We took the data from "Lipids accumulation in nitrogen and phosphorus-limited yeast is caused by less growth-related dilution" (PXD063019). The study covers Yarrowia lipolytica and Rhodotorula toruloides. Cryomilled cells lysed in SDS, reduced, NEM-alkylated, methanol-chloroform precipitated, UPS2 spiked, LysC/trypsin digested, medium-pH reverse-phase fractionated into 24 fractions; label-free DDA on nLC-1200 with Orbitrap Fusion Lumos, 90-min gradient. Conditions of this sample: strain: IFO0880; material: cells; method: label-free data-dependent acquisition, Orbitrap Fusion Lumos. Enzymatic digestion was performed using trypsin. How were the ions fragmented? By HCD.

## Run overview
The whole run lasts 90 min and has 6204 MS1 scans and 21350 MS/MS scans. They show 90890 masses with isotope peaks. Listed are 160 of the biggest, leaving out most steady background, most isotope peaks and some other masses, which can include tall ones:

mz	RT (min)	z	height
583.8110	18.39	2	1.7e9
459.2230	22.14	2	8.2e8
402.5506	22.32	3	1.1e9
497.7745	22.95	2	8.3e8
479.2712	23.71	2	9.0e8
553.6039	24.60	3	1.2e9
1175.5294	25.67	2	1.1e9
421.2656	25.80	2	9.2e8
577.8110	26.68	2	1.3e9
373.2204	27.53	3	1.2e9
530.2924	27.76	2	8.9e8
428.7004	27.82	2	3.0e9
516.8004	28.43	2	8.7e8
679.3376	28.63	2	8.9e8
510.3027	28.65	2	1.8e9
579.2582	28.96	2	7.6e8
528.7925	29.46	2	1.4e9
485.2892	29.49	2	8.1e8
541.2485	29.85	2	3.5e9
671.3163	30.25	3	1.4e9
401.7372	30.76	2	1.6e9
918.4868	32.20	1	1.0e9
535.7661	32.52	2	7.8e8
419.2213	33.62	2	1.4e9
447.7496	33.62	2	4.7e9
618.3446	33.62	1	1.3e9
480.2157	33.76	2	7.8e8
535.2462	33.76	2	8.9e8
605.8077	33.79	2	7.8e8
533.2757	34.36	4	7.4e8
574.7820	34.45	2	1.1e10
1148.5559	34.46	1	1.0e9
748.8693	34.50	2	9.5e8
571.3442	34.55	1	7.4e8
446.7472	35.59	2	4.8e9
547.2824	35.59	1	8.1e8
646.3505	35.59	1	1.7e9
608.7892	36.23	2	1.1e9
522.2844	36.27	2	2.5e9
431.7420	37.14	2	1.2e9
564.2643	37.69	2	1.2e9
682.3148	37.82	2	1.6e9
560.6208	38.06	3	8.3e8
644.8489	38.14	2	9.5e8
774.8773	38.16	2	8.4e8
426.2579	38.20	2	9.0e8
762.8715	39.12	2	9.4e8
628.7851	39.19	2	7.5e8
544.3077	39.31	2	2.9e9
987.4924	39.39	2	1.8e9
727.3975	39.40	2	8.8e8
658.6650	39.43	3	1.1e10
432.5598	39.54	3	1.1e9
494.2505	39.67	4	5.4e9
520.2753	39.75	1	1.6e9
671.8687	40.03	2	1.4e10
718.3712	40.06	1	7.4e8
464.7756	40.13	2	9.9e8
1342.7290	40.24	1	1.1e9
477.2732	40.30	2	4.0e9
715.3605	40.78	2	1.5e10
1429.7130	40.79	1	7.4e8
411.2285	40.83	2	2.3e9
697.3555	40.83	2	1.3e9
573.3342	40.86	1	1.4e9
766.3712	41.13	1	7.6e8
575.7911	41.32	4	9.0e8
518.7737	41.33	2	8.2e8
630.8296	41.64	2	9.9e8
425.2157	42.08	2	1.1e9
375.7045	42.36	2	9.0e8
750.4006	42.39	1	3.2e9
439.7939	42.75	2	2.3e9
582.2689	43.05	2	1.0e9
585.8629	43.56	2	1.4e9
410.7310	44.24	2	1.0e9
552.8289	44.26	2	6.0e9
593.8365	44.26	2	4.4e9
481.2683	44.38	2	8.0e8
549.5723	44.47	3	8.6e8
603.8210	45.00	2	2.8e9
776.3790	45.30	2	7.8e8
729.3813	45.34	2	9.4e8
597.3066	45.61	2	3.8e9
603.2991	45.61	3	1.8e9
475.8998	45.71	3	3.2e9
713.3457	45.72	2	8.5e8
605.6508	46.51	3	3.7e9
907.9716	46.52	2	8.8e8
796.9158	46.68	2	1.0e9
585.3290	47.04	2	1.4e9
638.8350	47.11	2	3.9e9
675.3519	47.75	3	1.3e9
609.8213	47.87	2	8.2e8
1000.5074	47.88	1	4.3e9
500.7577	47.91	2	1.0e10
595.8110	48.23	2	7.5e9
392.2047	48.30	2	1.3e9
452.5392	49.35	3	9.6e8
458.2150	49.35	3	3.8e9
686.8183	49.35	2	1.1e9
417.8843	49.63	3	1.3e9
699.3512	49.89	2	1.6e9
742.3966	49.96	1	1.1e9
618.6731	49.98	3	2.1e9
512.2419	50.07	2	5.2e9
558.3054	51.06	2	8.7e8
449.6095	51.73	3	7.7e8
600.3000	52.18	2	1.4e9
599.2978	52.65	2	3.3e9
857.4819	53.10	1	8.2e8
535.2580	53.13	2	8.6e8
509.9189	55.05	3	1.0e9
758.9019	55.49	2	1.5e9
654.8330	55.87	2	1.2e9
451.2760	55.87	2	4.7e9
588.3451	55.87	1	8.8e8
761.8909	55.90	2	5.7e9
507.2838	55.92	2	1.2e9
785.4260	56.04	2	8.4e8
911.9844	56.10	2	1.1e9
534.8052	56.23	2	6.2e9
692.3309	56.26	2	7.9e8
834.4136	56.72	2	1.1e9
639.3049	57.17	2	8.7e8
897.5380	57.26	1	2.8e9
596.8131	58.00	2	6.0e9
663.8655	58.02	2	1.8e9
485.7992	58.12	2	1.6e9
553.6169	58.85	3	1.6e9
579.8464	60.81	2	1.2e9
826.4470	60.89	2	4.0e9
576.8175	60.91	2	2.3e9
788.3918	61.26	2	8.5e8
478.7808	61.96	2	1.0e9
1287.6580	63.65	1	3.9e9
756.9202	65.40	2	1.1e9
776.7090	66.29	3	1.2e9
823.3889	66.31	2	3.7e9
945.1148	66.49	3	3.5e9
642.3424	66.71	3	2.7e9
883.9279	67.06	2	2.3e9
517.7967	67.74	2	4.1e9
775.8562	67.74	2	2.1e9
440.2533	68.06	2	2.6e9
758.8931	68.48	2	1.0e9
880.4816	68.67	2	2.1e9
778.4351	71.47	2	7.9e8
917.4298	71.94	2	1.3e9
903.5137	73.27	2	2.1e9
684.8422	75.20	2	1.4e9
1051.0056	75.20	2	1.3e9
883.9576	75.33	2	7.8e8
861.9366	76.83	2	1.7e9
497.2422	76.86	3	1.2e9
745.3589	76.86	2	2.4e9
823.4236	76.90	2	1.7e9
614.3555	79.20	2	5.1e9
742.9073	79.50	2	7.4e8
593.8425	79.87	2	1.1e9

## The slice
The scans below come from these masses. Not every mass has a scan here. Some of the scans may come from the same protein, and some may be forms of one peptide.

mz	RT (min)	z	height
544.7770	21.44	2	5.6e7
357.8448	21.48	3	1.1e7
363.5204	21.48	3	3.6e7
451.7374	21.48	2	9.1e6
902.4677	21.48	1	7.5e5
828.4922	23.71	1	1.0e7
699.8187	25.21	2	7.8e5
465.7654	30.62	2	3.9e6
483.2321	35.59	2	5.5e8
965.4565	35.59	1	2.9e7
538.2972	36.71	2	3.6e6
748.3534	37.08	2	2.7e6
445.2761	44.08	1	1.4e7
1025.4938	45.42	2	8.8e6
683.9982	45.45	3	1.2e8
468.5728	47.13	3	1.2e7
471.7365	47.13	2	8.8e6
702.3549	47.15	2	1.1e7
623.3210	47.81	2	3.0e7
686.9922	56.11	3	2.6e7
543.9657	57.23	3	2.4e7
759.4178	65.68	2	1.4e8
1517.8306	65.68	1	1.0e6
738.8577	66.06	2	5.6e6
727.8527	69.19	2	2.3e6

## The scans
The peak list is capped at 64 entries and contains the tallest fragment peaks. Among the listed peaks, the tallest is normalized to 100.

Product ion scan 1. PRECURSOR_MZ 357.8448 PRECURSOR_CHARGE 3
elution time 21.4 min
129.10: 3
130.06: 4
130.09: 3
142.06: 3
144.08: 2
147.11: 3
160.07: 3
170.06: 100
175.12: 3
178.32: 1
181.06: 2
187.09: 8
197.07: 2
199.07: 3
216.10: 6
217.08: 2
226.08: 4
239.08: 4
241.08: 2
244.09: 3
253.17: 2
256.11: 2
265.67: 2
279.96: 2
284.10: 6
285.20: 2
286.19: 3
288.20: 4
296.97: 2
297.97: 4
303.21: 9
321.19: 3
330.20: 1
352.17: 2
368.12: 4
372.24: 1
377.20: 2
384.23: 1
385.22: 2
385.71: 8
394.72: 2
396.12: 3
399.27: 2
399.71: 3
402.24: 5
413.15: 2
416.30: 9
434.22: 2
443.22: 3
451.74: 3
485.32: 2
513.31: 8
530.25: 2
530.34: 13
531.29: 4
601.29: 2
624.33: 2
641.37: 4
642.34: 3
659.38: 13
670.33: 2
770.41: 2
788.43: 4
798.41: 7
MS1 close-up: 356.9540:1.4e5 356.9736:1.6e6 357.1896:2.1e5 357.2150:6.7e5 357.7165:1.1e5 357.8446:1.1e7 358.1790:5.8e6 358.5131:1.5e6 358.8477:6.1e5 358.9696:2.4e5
Peak annotations:
- 147.11: y1 +K
- 303.21: y2 +R
- 416.30: y3 +I
- 530.34: y4 +N
- 265.67: y4²⁺
- 659.38: y5 +E
- 330.20: y5²⁺
- 788.43: y6 +E
- 394.72: y6²⁺
- 443.22: y7²⁺ +N(-17.03)
- 284.10: b2 +WN(-17.03)
- 413.15: b3 +E
- 129.10: y1-H2O
- 130.09: y1-NH3
- 285.20: y2-H2O
- 286.19: y2-NH3
- 399.27: y3-NH3
- 513.31: y4-NH3
- 641.37: y5-H2O
- 321.19: y5-H2O²⁺
- 770.41: y6-H2O
- 385.71: y6-H2O²⁺
- 434.22: y7-H2O²⁺
- 396.12: b3-NH3
- 256.11: a2
- 352.17: precursor-NH3³⁺
- 384.23: internal NIR
Best hit: WN(-17.03)EENIRK
Probability correct: 0.75
Runners-up: -
From: Chromatin modification-related protein EAF3 (FGENESH: predicted gene_9.269, A0A0K3CK49), if the peptide is right

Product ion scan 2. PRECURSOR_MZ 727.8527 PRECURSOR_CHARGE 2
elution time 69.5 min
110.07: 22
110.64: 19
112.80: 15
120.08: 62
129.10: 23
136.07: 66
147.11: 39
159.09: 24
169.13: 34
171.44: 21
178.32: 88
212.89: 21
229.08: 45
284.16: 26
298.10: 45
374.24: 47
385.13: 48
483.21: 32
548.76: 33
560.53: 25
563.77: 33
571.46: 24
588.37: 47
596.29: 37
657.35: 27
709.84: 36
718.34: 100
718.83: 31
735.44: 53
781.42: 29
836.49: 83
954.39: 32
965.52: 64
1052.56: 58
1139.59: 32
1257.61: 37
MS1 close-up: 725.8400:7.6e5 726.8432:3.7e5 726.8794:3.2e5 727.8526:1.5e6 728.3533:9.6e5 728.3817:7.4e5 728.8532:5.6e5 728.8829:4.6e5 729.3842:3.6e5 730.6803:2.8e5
Peak annotations:
- 147.11: y1 +K
- 374.24: y3 +NI
- 588.37: y5 +TL
- 735.44: y6 +F
- 836.49: y7 +T
- 965.52: y8 +E
- 1052.56: y9 +S
- 1139.59: y10 +S
- 229.08: b2 +(+42.01)-AD
- 129.10: y1-H2O
- 298.10: b3-H2O
- 385.13: b4-H2O
- 120.08: imm(F)
Best hit: (+42.01)-ADSSSETFTLNIK
Probability correct: 0.99
Runners-up: -
From: Ubiquilin (AAT19DRAFT_15914, A0A2T0A562)

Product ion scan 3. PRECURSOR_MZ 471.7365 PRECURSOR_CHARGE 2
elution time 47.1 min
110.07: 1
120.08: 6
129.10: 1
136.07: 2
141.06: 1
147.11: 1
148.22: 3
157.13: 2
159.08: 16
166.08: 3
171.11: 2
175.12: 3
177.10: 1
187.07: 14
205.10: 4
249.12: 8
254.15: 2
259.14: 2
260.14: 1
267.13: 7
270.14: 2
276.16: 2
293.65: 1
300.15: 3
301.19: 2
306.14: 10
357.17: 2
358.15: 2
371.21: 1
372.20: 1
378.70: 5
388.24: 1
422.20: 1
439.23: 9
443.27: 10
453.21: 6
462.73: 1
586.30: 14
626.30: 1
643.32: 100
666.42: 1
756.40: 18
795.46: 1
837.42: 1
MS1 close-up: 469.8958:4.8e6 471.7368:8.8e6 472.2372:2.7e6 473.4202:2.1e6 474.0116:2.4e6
Peak annotations:
- 175.12: y1 +R
- 276.16: y2 +T
- 439.23: y3 +Y
- 586.30: y4 +F
- 293.65: y4²⁺
- 643.32: y5 +G
- 756.40: y6 +I
- 378.70: y6²⁺
- 187.07: b2 +DA
- 300.15: b3 +I
- 357.17: b4 +G
- 259.14: y2-NH3
- 422.20: y3-NH3
- 626.30: y5-NH3
- 159.08: a2
- 462.73: precursor-H2O²⁺
- 171.11: internal IG
- 177.10: internal GF-CO
- 205.10: internal GF
- 120.08: imm(F)
- 136.07: imm(Y)
Best hit: DAIGFYTR
Probability correct: 0.99
Runners-up: -
From: Cns1/TTC4 wheel domain-containing protein (AAT19DRAFT_10357, A0A2T0A0H6)

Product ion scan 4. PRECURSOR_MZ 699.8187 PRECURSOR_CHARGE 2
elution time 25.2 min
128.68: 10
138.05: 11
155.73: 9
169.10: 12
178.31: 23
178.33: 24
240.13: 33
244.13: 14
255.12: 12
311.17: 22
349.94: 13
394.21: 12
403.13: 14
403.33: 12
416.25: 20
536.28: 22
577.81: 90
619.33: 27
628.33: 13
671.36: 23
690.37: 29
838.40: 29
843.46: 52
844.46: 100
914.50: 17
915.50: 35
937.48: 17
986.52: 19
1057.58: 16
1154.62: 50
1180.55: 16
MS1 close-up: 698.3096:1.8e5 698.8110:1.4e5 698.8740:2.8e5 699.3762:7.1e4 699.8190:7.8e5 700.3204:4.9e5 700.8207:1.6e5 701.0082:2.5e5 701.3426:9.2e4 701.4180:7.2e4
Peak annotations:
- 838.40: y8
- 937.48: y9 +V
- 1180.55: y11 +NE
Best hit: AM(+15.99)NEVGYNVNGSK
Probability correct: 0.90
Runners-up: -
From: RHTO0S10e05688g1_1 (RHTO0S_10e05688g, A0A061B6Z9)

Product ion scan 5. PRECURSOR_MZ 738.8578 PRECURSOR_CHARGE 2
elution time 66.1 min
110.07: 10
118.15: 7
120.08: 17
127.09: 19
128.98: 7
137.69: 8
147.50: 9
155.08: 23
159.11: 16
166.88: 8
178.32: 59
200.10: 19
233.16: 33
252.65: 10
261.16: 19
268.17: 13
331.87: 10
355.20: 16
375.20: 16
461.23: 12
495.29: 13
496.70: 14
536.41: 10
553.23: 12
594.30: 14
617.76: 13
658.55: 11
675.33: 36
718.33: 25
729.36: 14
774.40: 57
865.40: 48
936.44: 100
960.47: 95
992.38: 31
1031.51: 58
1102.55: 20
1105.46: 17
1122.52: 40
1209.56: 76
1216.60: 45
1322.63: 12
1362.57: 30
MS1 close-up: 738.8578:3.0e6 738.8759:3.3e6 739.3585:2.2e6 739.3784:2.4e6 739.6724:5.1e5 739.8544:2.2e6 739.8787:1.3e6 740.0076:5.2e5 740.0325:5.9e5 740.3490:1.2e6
Peak annotations:
- 718.33: y8
- 865.40: y9 +F
- 936.44: y10 +A
- 1122.52: y11 +W
- 1209.56: y12 +S
- 1322.63: y13 +I
- 155.08: b2 +GP
- 268.17: b3 +I
- 355.20: b4 +S
- 594.30: b6-H2O
- 127.09: a2
- 120.08: imm(F)
Best hit: GPISWAFSDASGGPK
Probability correct: 0.90
Runners-up: -
From: Chromatin modification-related protein EAF3 (FGENESH: predicted gene_9.269, A0A0K3CK49)
Likely interfering peptide: IFNAAWVVDGQEK, charge 2, m/z 738.88; its peaks: b2 261.16, b3 375.20, y4 461.23, y6 675.33, y7 774.40, y8 960.47, y9 1031.51, y10 1102.55, y11 1216.60

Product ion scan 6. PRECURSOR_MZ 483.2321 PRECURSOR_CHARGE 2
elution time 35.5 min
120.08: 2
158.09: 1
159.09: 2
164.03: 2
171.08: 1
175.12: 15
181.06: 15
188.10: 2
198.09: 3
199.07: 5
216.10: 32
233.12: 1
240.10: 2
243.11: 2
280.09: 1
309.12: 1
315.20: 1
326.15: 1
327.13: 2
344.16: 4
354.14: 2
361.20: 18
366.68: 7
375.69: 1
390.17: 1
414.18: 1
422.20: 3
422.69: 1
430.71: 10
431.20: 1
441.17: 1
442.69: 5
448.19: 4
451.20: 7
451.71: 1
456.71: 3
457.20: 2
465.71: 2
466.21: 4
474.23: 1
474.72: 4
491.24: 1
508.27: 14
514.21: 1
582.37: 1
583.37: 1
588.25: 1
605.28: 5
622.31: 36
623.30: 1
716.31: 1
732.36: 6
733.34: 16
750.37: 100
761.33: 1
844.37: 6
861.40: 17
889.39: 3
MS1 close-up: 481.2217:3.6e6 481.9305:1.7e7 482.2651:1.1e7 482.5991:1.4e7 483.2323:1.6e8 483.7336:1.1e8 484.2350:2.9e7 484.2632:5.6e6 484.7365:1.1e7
Peak annotations:
- 175.12: y1 +R
- 361.20: y2 +W
- 508.27: y3 +F
- 622.31: y4 +N
- 750.37: y5 +Q
- 375.69: y5²⁺
- 216.10: b2 +SQ
- 158.09: y1-NH3
- 491.24: y3-NH3
- 733.34: y5-NH3
- 861.40: y6-NH3
- 431.20: y6-NH3²⁺
- 198.09: b2-H2O
- 199.07: b2-NH3
- 326.15: b3-H2O
- 327.13: b3-NH3
- 441.17: b4-NH3
- 188.10: a2
- 474.23: precursor-H2O²⁺
- 474.72: precursor-NH3²⁺
- 243.11: internal QN
- 390.17: internal QNF
- 448.19: internal NFW
- 120.08: imm(F)
- 159.09: imm(W)
Best hit: SQQNFWR
Probability correct: 0.99
Runners-up: -
From: RHTO0S24e02080g1_1 (RHTO0S_24e02080g, A0A061BH16)

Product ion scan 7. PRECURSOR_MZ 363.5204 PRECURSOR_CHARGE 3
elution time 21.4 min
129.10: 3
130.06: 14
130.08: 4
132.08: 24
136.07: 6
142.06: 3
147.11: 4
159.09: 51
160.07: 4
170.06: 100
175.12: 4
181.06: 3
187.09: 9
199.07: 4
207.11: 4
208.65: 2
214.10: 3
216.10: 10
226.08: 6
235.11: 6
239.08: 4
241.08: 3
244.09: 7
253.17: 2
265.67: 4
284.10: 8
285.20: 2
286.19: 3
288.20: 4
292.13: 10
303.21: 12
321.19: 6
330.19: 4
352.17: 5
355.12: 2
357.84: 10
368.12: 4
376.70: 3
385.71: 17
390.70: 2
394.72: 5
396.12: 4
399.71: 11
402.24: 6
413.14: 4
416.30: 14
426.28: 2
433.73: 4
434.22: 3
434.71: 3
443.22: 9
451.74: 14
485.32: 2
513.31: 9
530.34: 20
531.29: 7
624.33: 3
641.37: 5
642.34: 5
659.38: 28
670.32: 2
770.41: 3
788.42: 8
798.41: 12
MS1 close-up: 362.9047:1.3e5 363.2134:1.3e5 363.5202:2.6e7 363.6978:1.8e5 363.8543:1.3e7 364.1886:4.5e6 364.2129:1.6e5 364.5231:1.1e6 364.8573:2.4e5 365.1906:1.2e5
Peak annotations:
- 147.11: y1 +K
- 303.21: y2 +R
- 416.30: y3 +I
- 208.65: y3²⁺
- 530.34: y4 +N
- 265.67: y4²⁺
- 659.38: y5 +E
- 330.19: y5²⁺
- 788.42: y6 +E
- 394.72: y6²⁺
- 451.74: y7²⁺ +N
- 129.10: y1-H2O
- 130.08: y1-NH3
- 285.20: y2-H2O
- 286.19: y2-NH3
- 513.31: y4-NH3
- 641.37: y5-H2O
- 321.19: y5-H2O²⁺
- 770.41: y6-H2O
- 385.71: y6-H2O²⁺
- 443.22: y7-NH3²⁺
- 284.10: b2-NH3
- 413.14: b3-NH3
- 357.84: precursor-NH3³⁺
- 216.10: internal NE-CO
- 226.08: internal NE-H2O
- 244.09: internal NE
- 159.09: imm(W)
Best hit: WNEENIRK
Probability correct: 0.99
Runners-up: -
From: Chromatin modification-related protein EAF3 (FGENESH: predicted gene_9.269, A0A0K3CK49)

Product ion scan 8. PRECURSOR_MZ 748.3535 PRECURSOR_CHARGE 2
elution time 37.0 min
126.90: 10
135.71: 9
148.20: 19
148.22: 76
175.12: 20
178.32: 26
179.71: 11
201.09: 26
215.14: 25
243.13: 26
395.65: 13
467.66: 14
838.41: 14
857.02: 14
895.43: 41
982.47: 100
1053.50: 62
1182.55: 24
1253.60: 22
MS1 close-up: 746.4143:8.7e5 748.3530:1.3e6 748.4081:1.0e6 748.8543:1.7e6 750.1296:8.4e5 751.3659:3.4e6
Peak annotations:
- 175.12: y1 +R
- 838.41: y7
- 895.43: y8 +G
- 982.47: y9 +S
- 1053.50: y10 +A
- 1182.55: y11 +E
- 1253.60: y12 +A
- 243.13: b2 +EL
- 215.14: a2
- 201.09: internal AE
Best hit: ELAEASGSYENAVR
Probability correct: 0.99
Runners-up: -
From: RHTO0S03e03114g1_1 (RHTO0S_03e03114g, A0A061ARV4)

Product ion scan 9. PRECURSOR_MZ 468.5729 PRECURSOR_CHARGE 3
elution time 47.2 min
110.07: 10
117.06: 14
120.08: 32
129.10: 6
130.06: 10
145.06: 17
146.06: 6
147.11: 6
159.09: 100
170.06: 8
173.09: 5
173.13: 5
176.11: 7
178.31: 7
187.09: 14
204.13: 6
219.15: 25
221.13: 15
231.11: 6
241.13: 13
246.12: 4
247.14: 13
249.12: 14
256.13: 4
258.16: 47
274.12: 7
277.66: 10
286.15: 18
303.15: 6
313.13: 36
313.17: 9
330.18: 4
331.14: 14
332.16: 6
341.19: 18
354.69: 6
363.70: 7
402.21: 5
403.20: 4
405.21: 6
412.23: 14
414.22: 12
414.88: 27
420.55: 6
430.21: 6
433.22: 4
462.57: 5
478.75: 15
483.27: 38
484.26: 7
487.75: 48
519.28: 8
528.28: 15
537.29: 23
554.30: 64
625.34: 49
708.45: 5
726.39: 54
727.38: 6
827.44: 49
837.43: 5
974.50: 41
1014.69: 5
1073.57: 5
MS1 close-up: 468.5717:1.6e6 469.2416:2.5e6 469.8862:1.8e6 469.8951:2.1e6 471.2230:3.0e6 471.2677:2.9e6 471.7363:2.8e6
Peak annotations:
- 147.11: y1 +K
- 204.13: y2 +G
- 341.19: y3 +H
- 412.23: y4 +A
- 483.27: y5 +A
- 554.30: y6 +A
- 277.66: y6²⁺
- 625.34: y7 +A
- 313.17: y7²⁺
- 726.39: y8 +T
- 363.70: y8²⁺
- 827.44: y9 +T
- 414.22: y9²⁺
- 974.50: y10 +F
- 487.75: y10²⁺
- 1073.57: y11 +V
- 537.29: y11²⁺
- 420.55: y12³⁺ +W
- 145.06: b2 +GS
- 331.14: b3 +W
- 430.21: b4 +V
- 129.10: y1-H2O
- 354.69: y8-H2O²⁺
- 405.21: y9-H2O²⁺
- 478.75: y10-H2O²⁺
- 528.28: y11-H2O²⁺
- 313.13: b3-H2O
- 117.06: a2
- 303.15: a3
- 402.21: a4
- 462.57: precursor-H2O³⁺
- 173.09: internal TA
- 219.15: internal VF-CO
- 221.13: internal FT-CO
- 231.11: internal FT-H2O
- 246.12: internal SW-CO
- 247.14: internal VF
- 249.12: internal FT
- 258.16: internal WV-CO
- 274.12: internal SW
- 286.15: internal WV
- 433.22: internal WVF
- 110.07: imm(H)
- 120.08: imm(F)
- 159.09: imm(W)
Best hit: GSWVFTTAAAAHGK
Probability correct: 0.99
Runners-up: -
From: Protein phosphatase (AAT19DRAFT_15654, A0A2T0A7V8)

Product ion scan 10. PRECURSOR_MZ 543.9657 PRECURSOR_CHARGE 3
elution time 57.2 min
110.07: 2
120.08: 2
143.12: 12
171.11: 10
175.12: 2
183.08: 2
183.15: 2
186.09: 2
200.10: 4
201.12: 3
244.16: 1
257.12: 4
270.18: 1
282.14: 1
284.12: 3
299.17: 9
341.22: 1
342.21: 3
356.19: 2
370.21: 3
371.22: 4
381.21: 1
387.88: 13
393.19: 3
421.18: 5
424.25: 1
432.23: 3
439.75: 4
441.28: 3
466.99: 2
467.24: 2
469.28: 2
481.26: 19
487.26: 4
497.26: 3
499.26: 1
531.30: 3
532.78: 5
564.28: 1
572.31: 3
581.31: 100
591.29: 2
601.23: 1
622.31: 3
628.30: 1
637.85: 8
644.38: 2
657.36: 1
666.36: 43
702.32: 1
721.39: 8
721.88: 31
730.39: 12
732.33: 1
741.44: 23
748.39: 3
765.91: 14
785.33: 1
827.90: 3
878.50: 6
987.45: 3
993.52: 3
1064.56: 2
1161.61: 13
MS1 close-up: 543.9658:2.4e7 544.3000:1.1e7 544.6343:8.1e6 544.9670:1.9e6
Peak annotations:
- 175.12: y1 +R
- 432.23: y3 +AW
- 531.30: y4 +V
- 644.38: y5 +L
- 741.44: y6 +P
- 371.22: y6²⁺
- 878.50: y7 +H
- 439.75: y7²⁺
- 993.52: y8 +D
- 497.26: y8²⁺
- 1064.56: y9 +A
- 532.78: y9²⁺
- 1161.61: y10 +P
- 581.31: y10²⁺
- 637.85: y11²⁺ +L
- 666.36: y12²⁺ +G
- 730.39: y13²⁺ +Q
- 487.26: y13³⁺
- 765.91: y14²⁺ +A
- 171.11: b2 +VA
- 299.17: b3 +Q
- 356.19: b4 +G
- 469.28: b5 +L
- 572.31: y10-H2O²⁺
- 657.36: y12-H2O²⁺
- 721.39: y13-H2O²⁺
- 721.88: y13-NH3²⁺
- 282.14: b3-NH3
- 143.12: a2
- 441.28: a5
- 186.09: internal QG
- 200.10: internal AQ
- 257.12: internal AQG
- 284.12: internal PAD
- 370.21: internal AQGL
- 421.18: internal PADH
- 110.07: imm(H)
Best hit: VAQGLPADHPLVAWR
Probability correct: 0.99
Runners-up: -
From: Protein phosphatase (AAT19DRAFT_15654, A0A2T0A7V8)

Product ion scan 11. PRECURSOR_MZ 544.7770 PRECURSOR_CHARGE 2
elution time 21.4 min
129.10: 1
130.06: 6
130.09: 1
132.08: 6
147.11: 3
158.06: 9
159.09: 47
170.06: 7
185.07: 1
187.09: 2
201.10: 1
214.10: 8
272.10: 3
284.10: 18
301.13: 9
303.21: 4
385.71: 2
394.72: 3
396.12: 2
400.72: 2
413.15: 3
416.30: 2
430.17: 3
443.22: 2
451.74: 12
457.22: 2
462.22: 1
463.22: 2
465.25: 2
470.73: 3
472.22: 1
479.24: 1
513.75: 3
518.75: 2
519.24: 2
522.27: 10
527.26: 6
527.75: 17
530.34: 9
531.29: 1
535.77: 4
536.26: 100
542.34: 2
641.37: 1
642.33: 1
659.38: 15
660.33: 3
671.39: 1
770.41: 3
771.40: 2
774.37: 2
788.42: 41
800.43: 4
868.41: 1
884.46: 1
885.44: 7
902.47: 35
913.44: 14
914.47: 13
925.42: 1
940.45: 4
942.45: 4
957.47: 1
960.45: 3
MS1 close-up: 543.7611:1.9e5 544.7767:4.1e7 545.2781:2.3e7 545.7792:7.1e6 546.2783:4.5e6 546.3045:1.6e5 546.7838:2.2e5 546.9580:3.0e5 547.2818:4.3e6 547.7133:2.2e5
The same neutral mass as scan 7, in a different charge state and at about the same time. The peaks in common include that scan's y1, y2, y3, y4, y5, y6, y6²⁺ and y7²⁺.
Peak annotations:
- 147.11: y1 +K
- 303.21: y2 +R
- 416.30: y3 +I
- 530.34: y4 +N
- 659.38: y5 +E
- 788.42: y6 +E
- 394.72: y6²⁺
- 902.47: y7 +N
- 451.74: y7²⁺
- 301.13: b2 +WN
- 430.17: b3 +E
- 942.45: b7
- 129.10: y1-H2O
- 130.09: y1-NH3
- 641.37: y5-H2O
- 770.41: y6-H2O
- 771.40: y6-NH3
- 385.71: y6-H2O²⁺
- 884.46: y7-H2O
- 885.44: y7-NH3
- 443.22: y7-NH3²⁺
- 284.10: b2-NH3
- 413.15: b3-NH3
- 925.42: b7-NH3
- 535.77: precursor-H2O²⁺
- 536.26: precursor-NH3²⁺
- 159.09: imm(W)
Best hit: WNEENIRK
Probability correct: 0.99
Runners-up: -
From: Chromatin modification-related protein EAF3 (FGENESH: predicted gene_9.269, A0A0K3CK49)

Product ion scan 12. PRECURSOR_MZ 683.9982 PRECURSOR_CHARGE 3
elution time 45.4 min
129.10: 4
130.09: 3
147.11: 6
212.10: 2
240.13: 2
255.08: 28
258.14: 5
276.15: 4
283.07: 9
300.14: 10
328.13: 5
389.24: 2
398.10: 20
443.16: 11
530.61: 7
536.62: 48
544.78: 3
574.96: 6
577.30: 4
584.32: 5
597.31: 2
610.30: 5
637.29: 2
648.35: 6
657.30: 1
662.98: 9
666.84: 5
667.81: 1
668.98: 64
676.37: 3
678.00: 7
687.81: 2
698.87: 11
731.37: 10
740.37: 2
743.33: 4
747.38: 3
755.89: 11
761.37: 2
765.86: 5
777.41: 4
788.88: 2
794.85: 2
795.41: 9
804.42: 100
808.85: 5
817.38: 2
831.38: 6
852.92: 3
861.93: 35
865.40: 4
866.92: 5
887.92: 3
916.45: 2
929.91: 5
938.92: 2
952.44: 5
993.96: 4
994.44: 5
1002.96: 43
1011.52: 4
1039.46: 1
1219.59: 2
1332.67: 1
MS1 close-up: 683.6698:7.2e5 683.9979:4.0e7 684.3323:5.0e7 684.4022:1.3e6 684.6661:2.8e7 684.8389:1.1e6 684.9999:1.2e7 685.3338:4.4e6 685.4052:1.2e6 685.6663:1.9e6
Peak annotations:
- 147.11: y1 +K
- 276.15: y2 +E
- 389.24: y3 +I
- 577.30: y5 +GM
- 676.37: y6 +V
- 777.41: y7 +T
- 1011.52: y9 +PH
- 584.32: y10²⁺ +R
- 648.35: y11²⁺ +Q
- 698.87: y12²⁺ +T
- 755.89: y13²⁺ +N
- 804.42: y14²⁺ +P
- 536.62: y14³⁺
- 861.93: y15²⁺ +D
- 574.96: y15³⁺
- 328.13: b2 +C(+125.05)V
- 443.16: b3 +D
- 1039.46: b8
- 637.29: b10²⁺ +PH
- 687.81: b11²⁺ +T
- 765.86: b13²⁺ +VG
- 831.38: b14²⁺ +M
- 887.92: b15²⁺ +I
- 952.44: b16²⁺ +E
- 129.10: y1-H2O
- 130.09: y1-NH3
- 258.14: y2-H2O
- 747.38: y13-NH3²⁺
- 795.41: y14-H2O²⁺
- 852.92: y15-H2O²⁺
- 300.14: a2
- 678.00: precursor-H2O³⁺
- 212.10: internal PN
- 597.31: internal PNTQR
Best hit: C(+125.05)VDPNTQRPHTVGMIEK
Probability correct: 0.99
Runners-up: -
From: RHTO0S10e05688g1_1 (RHTO0S_10e05688g, A0A061B6Z9)

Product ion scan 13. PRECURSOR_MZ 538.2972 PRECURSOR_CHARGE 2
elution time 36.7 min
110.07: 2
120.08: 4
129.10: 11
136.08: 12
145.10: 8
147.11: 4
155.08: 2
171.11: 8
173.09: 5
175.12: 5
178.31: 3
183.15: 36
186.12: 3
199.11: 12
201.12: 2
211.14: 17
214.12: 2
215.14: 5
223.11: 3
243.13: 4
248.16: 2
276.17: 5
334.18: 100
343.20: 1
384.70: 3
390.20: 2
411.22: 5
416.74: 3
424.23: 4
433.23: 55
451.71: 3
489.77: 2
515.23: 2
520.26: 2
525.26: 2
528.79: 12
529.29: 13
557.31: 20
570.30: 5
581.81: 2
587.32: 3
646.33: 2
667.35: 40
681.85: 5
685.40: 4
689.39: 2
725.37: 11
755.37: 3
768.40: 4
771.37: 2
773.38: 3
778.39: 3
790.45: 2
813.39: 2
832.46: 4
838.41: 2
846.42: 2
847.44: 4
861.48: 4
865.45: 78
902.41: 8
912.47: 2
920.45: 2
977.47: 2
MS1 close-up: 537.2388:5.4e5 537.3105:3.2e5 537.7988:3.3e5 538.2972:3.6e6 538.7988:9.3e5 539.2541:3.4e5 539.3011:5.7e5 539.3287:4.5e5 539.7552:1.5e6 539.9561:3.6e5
Peak annotations:
- 175.12: y1 +R
- 570.30: y5
- 667.35: y6 +P
- 334.18: y6²⁺
- 768.40: y7 +T
- 384.70: y7²⁺
- 865.45: y8 +P
- 433.23: y8²⁺
- 489.77: y9²⁺ +I
- 211.14: b2 +PI
- 847.44: y8-H2O
- 424.23: y8-H2O²⁺
- 183.15: a2
- 529.29: precursor-H2O²⁺
- 171.11: internal PT-CO
- 199.11: internal PT
Best hit: PIPTPPNPSR
Probability correct: 0.99
Runners-up: -
From: Chromatin modification-related protein EAF3 (FGENESH: predicted gene_9.269, A0A0K3CK49)

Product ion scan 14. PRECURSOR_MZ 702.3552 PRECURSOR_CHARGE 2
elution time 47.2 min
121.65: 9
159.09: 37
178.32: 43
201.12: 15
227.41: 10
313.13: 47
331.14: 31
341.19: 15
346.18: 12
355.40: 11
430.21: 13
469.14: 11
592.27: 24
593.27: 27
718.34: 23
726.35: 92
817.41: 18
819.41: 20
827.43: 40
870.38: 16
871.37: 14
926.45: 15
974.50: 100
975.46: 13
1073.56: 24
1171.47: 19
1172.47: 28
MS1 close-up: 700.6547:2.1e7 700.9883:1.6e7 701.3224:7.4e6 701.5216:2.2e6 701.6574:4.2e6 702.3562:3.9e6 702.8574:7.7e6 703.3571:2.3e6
Same neutral mass as scan 9, at another charge and at about the same time. The peaks in common include that scan's b3, b4, y3, y9, y10 and y11.
Peak annotations:
- 341.19: y3 +HGK
- 827.43: y9
- 974.50: y10 +F
- 1073.56: y11 +V
- 331.14: b3 +GSW
- 430.21: b4 +V
- 313.13: b3-H2O
- 159.09: imm(W)
Best hit: GSWVFTTAAAAHGK
Probability correct: 0.90
Runners-up: -
From: Protein phosphatase (AAT19DRAFT_15654, A0A2T0A7V8)

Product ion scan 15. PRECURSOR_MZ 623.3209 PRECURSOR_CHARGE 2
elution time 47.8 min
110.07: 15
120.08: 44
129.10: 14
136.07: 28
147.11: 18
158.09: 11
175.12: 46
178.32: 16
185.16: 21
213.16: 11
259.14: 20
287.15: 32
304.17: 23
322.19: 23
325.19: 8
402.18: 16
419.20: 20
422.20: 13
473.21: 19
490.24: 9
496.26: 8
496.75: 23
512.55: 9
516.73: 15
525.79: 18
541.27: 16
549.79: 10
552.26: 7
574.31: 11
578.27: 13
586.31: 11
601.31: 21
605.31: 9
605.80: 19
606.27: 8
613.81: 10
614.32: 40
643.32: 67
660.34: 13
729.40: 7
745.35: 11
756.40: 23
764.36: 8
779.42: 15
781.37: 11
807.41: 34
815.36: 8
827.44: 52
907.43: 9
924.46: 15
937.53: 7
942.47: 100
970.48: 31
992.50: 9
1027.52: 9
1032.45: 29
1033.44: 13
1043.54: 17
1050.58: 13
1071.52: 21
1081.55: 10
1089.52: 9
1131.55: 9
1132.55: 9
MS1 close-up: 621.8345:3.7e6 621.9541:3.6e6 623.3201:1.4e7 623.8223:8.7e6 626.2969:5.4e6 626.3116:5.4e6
Relative to scan 3, this peptide measures about 303.17 Da heavier. The peaks in common include that scan's y1, y4, y5 and y6. Moved by the same mass: scan 3's b2 to 490.24 (b4 here), b4 to 660.34 (b6 here).
Peak annotations:
- 175.12: y1 +R
- 586.31: y4 +FYT
- 643.32: y5 +G
- 756.40: y6 +I
- 827.44: y7 +A
- 942.47: y8 +D
- 549.79: y9²⁺ +R
- 304.17: b2 +FR
- 419.20: b3 +D
- 490.24: b4 +A
- 660.34: b6 +IG
- 807.41: b7 +F
- 970.48: b8 +Y
- 1071.52: b9 +T
- 158.09: y1-NH3
- 259.14: y2-NH3
- 422.20: y3-NH3
- 924.46: y8-H2O
- 1081.55: y9-NH3
- 541.27: y9-NH3²⁺
- 287.15: b2-NH3
- 402.18: b3-NH3
- 473.21: b4-NH3
- 779.42: a7
- 1043.54: a9
- 614.32: precursor-H2O²⁺
- 120.08: imm(F)
- 136.07: imm(Y)
Best hit: FRDAIGFYTR
Probability correct: 0.99
Runners-up: -
From: Cns1/TTC4 wheel domain-containing protein (AAT19DRAFT_10357, A0A2T0A0H6)

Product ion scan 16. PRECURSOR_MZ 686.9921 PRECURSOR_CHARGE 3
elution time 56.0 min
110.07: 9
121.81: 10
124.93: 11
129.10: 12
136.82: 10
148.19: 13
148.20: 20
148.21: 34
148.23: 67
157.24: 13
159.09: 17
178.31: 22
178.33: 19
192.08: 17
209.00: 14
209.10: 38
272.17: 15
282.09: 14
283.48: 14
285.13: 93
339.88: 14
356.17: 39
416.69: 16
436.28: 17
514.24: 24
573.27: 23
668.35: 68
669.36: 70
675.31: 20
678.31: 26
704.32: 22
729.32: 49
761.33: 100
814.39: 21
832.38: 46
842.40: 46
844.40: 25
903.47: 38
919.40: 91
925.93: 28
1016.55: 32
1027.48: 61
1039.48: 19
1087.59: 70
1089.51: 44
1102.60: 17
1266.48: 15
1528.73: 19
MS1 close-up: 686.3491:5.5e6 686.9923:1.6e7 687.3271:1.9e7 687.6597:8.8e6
Peak annotations:
- 573.27: y5
- 704.32: y6 +M
- 761.33: y7 +G
- 832.38: y8 +A
- 416.69: y8²⁺
- 919.40: y9 +S
- 1089.51: y11 +GL
- 844.40: y16²⁺
- 925.93: y17²⁺ +Y
- 209.10: b2 +AH
- 729.32: b6
- 842.40: b7 +L
- 1027.48: b9 +QG
- 514.24: b9²⁺
- 110.07: imm(H)
Best hit: AHYEEVLQGLSAGMSSHSR
Probability correct: 0.99
Runners-up: -
From: BY PROTMAP: gi|472587033|gb|EMS24532.1| vacuolar sorting protein, Vps52/Sac2 family protein [Rhodosporidium toruloides NP11] gi|647394782|emb|CDR36016.1| RHTO0S01e12332g1_1 [Rhodosporidium toruloides] (FGENESH: predicted gene_2.355, A0A0K3C9Y3)
Likely interfering peptide: FHAIMVDNGVLR, charge 2, m/z 686.36; its peaks: b2 285.13, b3 356.17, b7 814.39, y8 903.47, y9 1016.55, y10 1087.59

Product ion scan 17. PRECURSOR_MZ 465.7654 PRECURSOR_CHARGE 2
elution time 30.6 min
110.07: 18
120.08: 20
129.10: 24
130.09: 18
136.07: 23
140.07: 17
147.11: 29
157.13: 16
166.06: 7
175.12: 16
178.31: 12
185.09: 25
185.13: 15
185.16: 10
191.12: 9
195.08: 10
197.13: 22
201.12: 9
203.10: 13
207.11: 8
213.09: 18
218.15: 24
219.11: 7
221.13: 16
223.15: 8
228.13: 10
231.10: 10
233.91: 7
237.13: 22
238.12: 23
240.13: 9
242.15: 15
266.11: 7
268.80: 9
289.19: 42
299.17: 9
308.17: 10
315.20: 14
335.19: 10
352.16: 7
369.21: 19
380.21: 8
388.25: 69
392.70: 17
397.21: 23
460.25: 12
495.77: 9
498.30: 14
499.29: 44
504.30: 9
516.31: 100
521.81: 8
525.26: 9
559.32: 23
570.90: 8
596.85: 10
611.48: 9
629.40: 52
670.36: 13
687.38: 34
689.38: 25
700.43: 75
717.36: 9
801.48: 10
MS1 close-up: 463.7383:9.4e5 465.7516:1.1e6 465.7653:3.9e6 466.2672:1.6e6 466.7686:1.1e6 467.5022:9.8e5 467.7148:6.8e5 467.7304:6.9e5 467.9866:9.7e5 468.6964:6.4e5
Peak annotations:
- 147.11: y1 +K
- 218.15: y2 +A
- 289.19: y3 +A
- 388.25: y4 +V
- 516.31: y5 +Q
- 629.40: y6 +L
- 315.20: y6²⁺
- 700.43: y7 +A
- 801.48: y8 +T
- 231.10: b2 +ET
- 129.10: y1-H2O
- 130.09: y1-NH3
- 201.12: y2-NH3
- 499.29: y5-NH3
- 213.09: b2-H2O
- 397.21: b4-H2O
- 525.26: b5-H2O
- 203.10: a2
- 157.13: internal AL-CO
- 185.13: internal AL
- 228.13: internal QV
- 242.15: internal LQ
- 299.17: internal QVA
Best hit: ETALQVAAK
Probability correct: 0.99
Runners-up: -
From: Uncharacterized protein (FGENESH: predicted gene_5.463, A0A0K3CER2)

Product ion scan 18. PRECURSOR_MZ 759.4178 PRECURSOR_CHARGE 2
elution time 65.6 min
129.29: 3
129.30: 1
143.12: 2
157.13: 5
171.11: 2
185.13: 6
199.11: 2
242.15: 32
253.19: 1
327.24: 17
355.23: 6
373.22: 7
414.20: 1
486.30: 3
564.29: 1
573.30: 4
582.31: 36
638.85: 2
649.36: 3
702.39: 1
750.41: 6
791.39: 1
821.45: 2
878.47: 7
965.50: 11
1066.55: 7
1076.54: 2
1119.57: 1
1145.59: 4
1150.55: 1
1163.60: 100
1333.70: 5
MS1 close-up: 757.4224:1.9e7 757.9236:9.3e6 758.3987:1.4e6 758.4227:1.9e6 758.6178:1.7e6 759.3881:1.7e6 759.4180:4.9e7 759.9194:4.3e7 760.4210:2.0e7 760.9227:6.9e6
Peak annotations:
- 373.22: y3 +PTR
- 486.30: y4 +L
- 649.36: y5 +Y
- 750.41: y6 +T
- 821.45: y7 +A
- 878.47: y8 +G
- 965.50: y9 +S
- 1066.55: y10 +T
- 1163.60: y11 +P
- 582.31: y11²⁺
- 638.85: y12²⁺ +L
- 1333.70: y13 +G
- 185.13: b2 +AL
- 242.15: b3 +G
- 355.23: b4 +L
- 1145.59: y11-H2O
- 573.30: y11-H2O²⁺
- 157.13: a2
- 327.24: a4
- 143.12: internal LG-CO
- 171.11: internal LG
- 199.11: internal PT
- 414.20: internal PTSGA
Best hit: ALGLPTSGATYLPTR
Probability correct: 0.99
Runners-up: -
From: RHTO0S24e02080g1_1 (RHTO0S_24e02080g, A0A061BH16)

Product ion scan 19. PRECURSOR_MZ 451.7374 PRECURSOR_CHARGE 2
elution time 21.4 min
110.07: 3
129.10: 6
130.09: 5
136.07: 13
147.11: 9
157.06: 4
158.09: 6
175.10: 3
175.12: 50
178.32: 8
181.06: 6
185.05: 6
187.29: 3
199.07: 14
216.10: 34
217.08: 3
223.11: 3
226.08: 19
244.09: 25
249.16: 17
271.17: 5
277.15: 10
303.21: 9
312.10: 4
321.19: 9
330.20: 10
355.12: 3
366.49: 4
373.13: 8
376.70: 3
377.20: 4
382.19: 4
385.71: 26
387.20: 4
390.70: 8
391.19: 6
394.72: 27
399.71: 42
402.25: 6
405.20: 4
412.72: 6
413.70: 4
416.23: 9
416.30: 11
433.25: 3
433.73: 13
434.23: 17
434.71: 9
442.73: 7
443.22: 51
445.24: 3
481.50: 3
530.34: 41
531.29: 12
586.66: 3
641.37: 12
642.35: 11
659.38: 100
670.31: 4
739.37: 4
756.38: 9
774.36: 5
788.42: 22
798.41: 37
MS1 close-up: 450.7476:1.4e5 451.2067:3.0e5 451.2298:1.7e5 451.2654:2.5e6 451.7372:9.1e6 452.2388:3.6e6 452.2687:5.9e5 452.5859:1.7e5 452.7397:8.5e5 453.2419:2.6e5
Compared with scan 7, the neutral mass is about 186.08 Da lighter. The two peak together, so the shorter may have broken off the longer in the ion source. Shared peaks include that scan's y1, y2, y3, y4, y5, y5²⁺, y6 and y6²⁺.
Peak annotations:
- 147.11: y1 +K
- 303.21: y2 +R
- 416.30: y3 +I
- 530.34: y4 +N
- 659.38: y5 +E
- 330.20: y5²⁺
- 788.42: y6 +E
- 394.72: y6²⁺
- 244.09: b2 +NE
- 373.13: b3 +E
- 129.10: y1-H2O
- 130.09: y1-NH3
- 641.37: y5-H2O
- 642.35: y5-NH3
- 321.19: y5-H2O²⁺
- 385.71: y6-H2O²⁺
- 226.08: b2-H2O
- 355.12: b3-H2O
- 216.10: a2
- 442.73: precursor-H2O²⁺
- 443.22: precursor-NH3²⁺
Best hit: NEENIRK
Probability correct: 0.99
Runners-up: -
From: Chromatin modification-related protein EAF3 (FGENESH: predicted gene_9.269, A0A0K3CK49)

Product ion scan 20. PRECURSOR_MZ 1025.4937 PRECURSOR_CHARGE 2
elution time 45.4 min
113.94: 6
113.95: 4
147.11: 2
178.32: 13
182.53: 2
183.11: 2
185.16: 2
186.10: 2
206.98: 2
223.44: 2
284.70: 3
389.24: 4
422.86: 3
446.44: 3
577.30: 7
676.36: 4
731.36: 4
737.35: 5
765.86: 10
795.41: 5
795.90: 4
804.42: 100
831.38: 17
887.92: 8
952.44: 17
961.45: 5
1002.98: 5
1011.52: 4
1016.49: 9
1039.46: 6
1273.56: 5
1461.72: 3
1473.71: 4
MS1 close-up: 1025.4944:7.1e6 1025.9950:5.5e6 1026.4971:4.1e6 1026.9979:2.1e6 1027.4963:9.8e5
Same neutral mass as scan 12, in a different charge state and at about the same time. The peaks in common include scan 12's b15²⁺, b16²⁺, y1, y3, y5, y6, y9 and y14²⁺.
Peak annotations:
- 147.11: y1 +K
- 389.24: y3 +IE
- 577.30: y5 +GM
- 676.36: y6 +V
- 1011.52: y9 +PHT
- 804.42: y14²⁺
- 1039.46: b8
- 1273.56: b10 +PH
- 1473.71: b12 +TV
- 737.35: b12²⁺
- 765.86: b13²⁺ +G
- 831.38: b14²⁺ +M
- 887.92: b15²⁺ +I
- 952.44: b16²⁺ +E
- 795.41: y14-H2O²⁺
- 795.90: y14-NH3²⁺
- 1016.49: precursor-H2O²⁺
Best hit: C(+125.05)VDPNTQRPHTVGMIEK
Probability correct: 0.99
Runners-up: -
From: RHTO0S10e05688g1_1 (RHTO0S_10e05688g, A0A061B6Z9)

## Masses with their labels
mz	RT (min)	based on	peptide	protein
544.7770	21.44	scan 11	WNEENIRK	Chromatin modification-related protein EAF3 (A0A0K3CK49)
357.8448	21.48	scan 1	WN(-17.03)EENIRK (uncertain)	Chromatin modification-related protein EAF3 (A0A0K3CK49), if the peptide is right
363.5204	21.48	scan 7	WNEENIRK	Chromatin modification-related protein EAF3 (A0A0K3CK49)
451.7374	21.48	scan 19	NEENIRK	Chromatin modification-related protein EAF3 (A0A0K3CK49)
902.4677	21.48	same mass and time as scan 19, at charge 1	NEENIRK	Chromatin modification-related protein EAF3 (A0A0K3CK49)
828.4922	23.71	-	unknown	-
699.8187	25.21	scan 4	AM(+15.99)NEVGYNVNGSK	RHTO0S10e05688g1_1 (A0A061B6Z9)
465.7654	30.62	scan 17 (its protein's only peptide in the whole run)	ETALQVAAK	Uncharacterized protein (A0A0K3CER2) (rests on one peptide)
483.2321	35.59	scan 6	SQQNFWR	RHTO0S24e02080g1_1 (A0A061BH16)
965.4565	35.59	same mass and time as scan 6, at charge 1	SQQNFWR	RHTO0S24e02080g1_1 (A0A061BH16)
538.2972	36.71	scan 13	PIPTPPNPSR	Chromatin modification-related protein EAF3 (A0A0K3CK49)
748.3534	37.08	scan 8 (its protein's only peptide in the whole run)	ELAEASGSYENAVR	RHTO0S03e03114g1_1 (A0A061ARV4) (rests on one peptide)
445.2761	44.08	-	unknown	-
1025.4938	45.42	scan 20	C(+125.05)VDPNTQRPHTVGMIEK	RHTO0S10e05688g1_1 (A0A061B6Z9)
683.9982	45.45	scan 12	C(+125.05)VDPNTQRPHTVGMIEK	RHTO0S10e05688g1_1 (A0A061B6Z9)
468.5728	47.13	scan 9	GSWVFTTAAAAHGK	Protein phosphatase (A0A2T0A7V8)
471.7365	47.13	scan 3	DAIGFYTR	Cns1/TTC4 wheel domain-containing protein (A0A2T0A0H6)
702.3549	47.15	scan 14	GSWVFTTAAAAHGK	Protein phosphatase (A0A2T0A7V8)
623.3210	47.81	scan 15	FRDAIGFYTR	Cns1/TTC4 wheel domain-containing protein (A0A2T0A0H6)
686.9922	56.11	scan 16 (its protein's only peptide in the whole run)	AHYEEVLQGLSAGMSSHSR	BY PROTMAP: gi|472587033|gb|EMS24532.1| vacuolar sorting protein, Vps52/Sac2 family protein [Rhodosporidium toruloides NP11] gi|647394782|emb|CDR36016.1| RHTO0S01e12332g1_1 [Rhodosporidium toruloides] (A0A0K3C9Y3) (rests on one peptide)
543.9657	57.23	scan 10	VAQGLPADHPLVAWR	Protein phosphatase (A0A2T0A7V8)
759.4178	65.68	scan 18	ALGLPTSGATYLPTR	RHTO0S24e02080g1_1 (A0A061BH16)
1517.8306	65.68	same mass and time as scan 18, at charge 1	ALGLPTSGATYLPTR	RHTO0S24e02080g1_1 (A0A061BH16)
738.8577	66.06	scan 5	GPISWAFSDASGGPK	Chromatin modification-related protein EAF3 (A0A0K3CK49)
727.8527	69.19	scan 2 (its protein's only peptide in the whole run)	(+42.01)-ADSSSETFTLNIK	Ubiquilin (A0A2T0A562) (rests on one peptide)

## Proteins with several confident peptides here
- Scans 3 and 15: 2 peptides of Cns1/TTC4 wheel domain-containing protein (AAT19DRAFT_10357, A0A2T0A0H6). These scans cover residues 115-124 of its 450 residues.
- Scans 4, 12 and 20: 2 peptides of RHTO0S10e05688g1_1 (RHTO0S_10e05688g, A0A061B6Z9). These scans cover residues 120-149 of its 252 residues.
- Scans 5, 7, 11, 13 and 19: 4 peptides of Chromatin modification-related protein EAF3 (FGENESH: predicted gene_9.269, A0A0K3CK49). These scans cover residues 331-340, 572-586 and 1013-1020 of its 1250 residues. Scan 1 may belong here too.
- Scans 6 and 18: 2 peptides of RHTO0S24e02080g1_1 (RHTO0S_24e02080g, A0A061BH16). These scans cover residues 128-142 and 158-164 of its 295 residues.
- Scans 9, 10 and 14: 2 peptides of Protein phosphatase (AAT19DRAFT_15654, A0A2T0A7V8). These scans cover residues 61-74 and 93-107 of its 445 residues.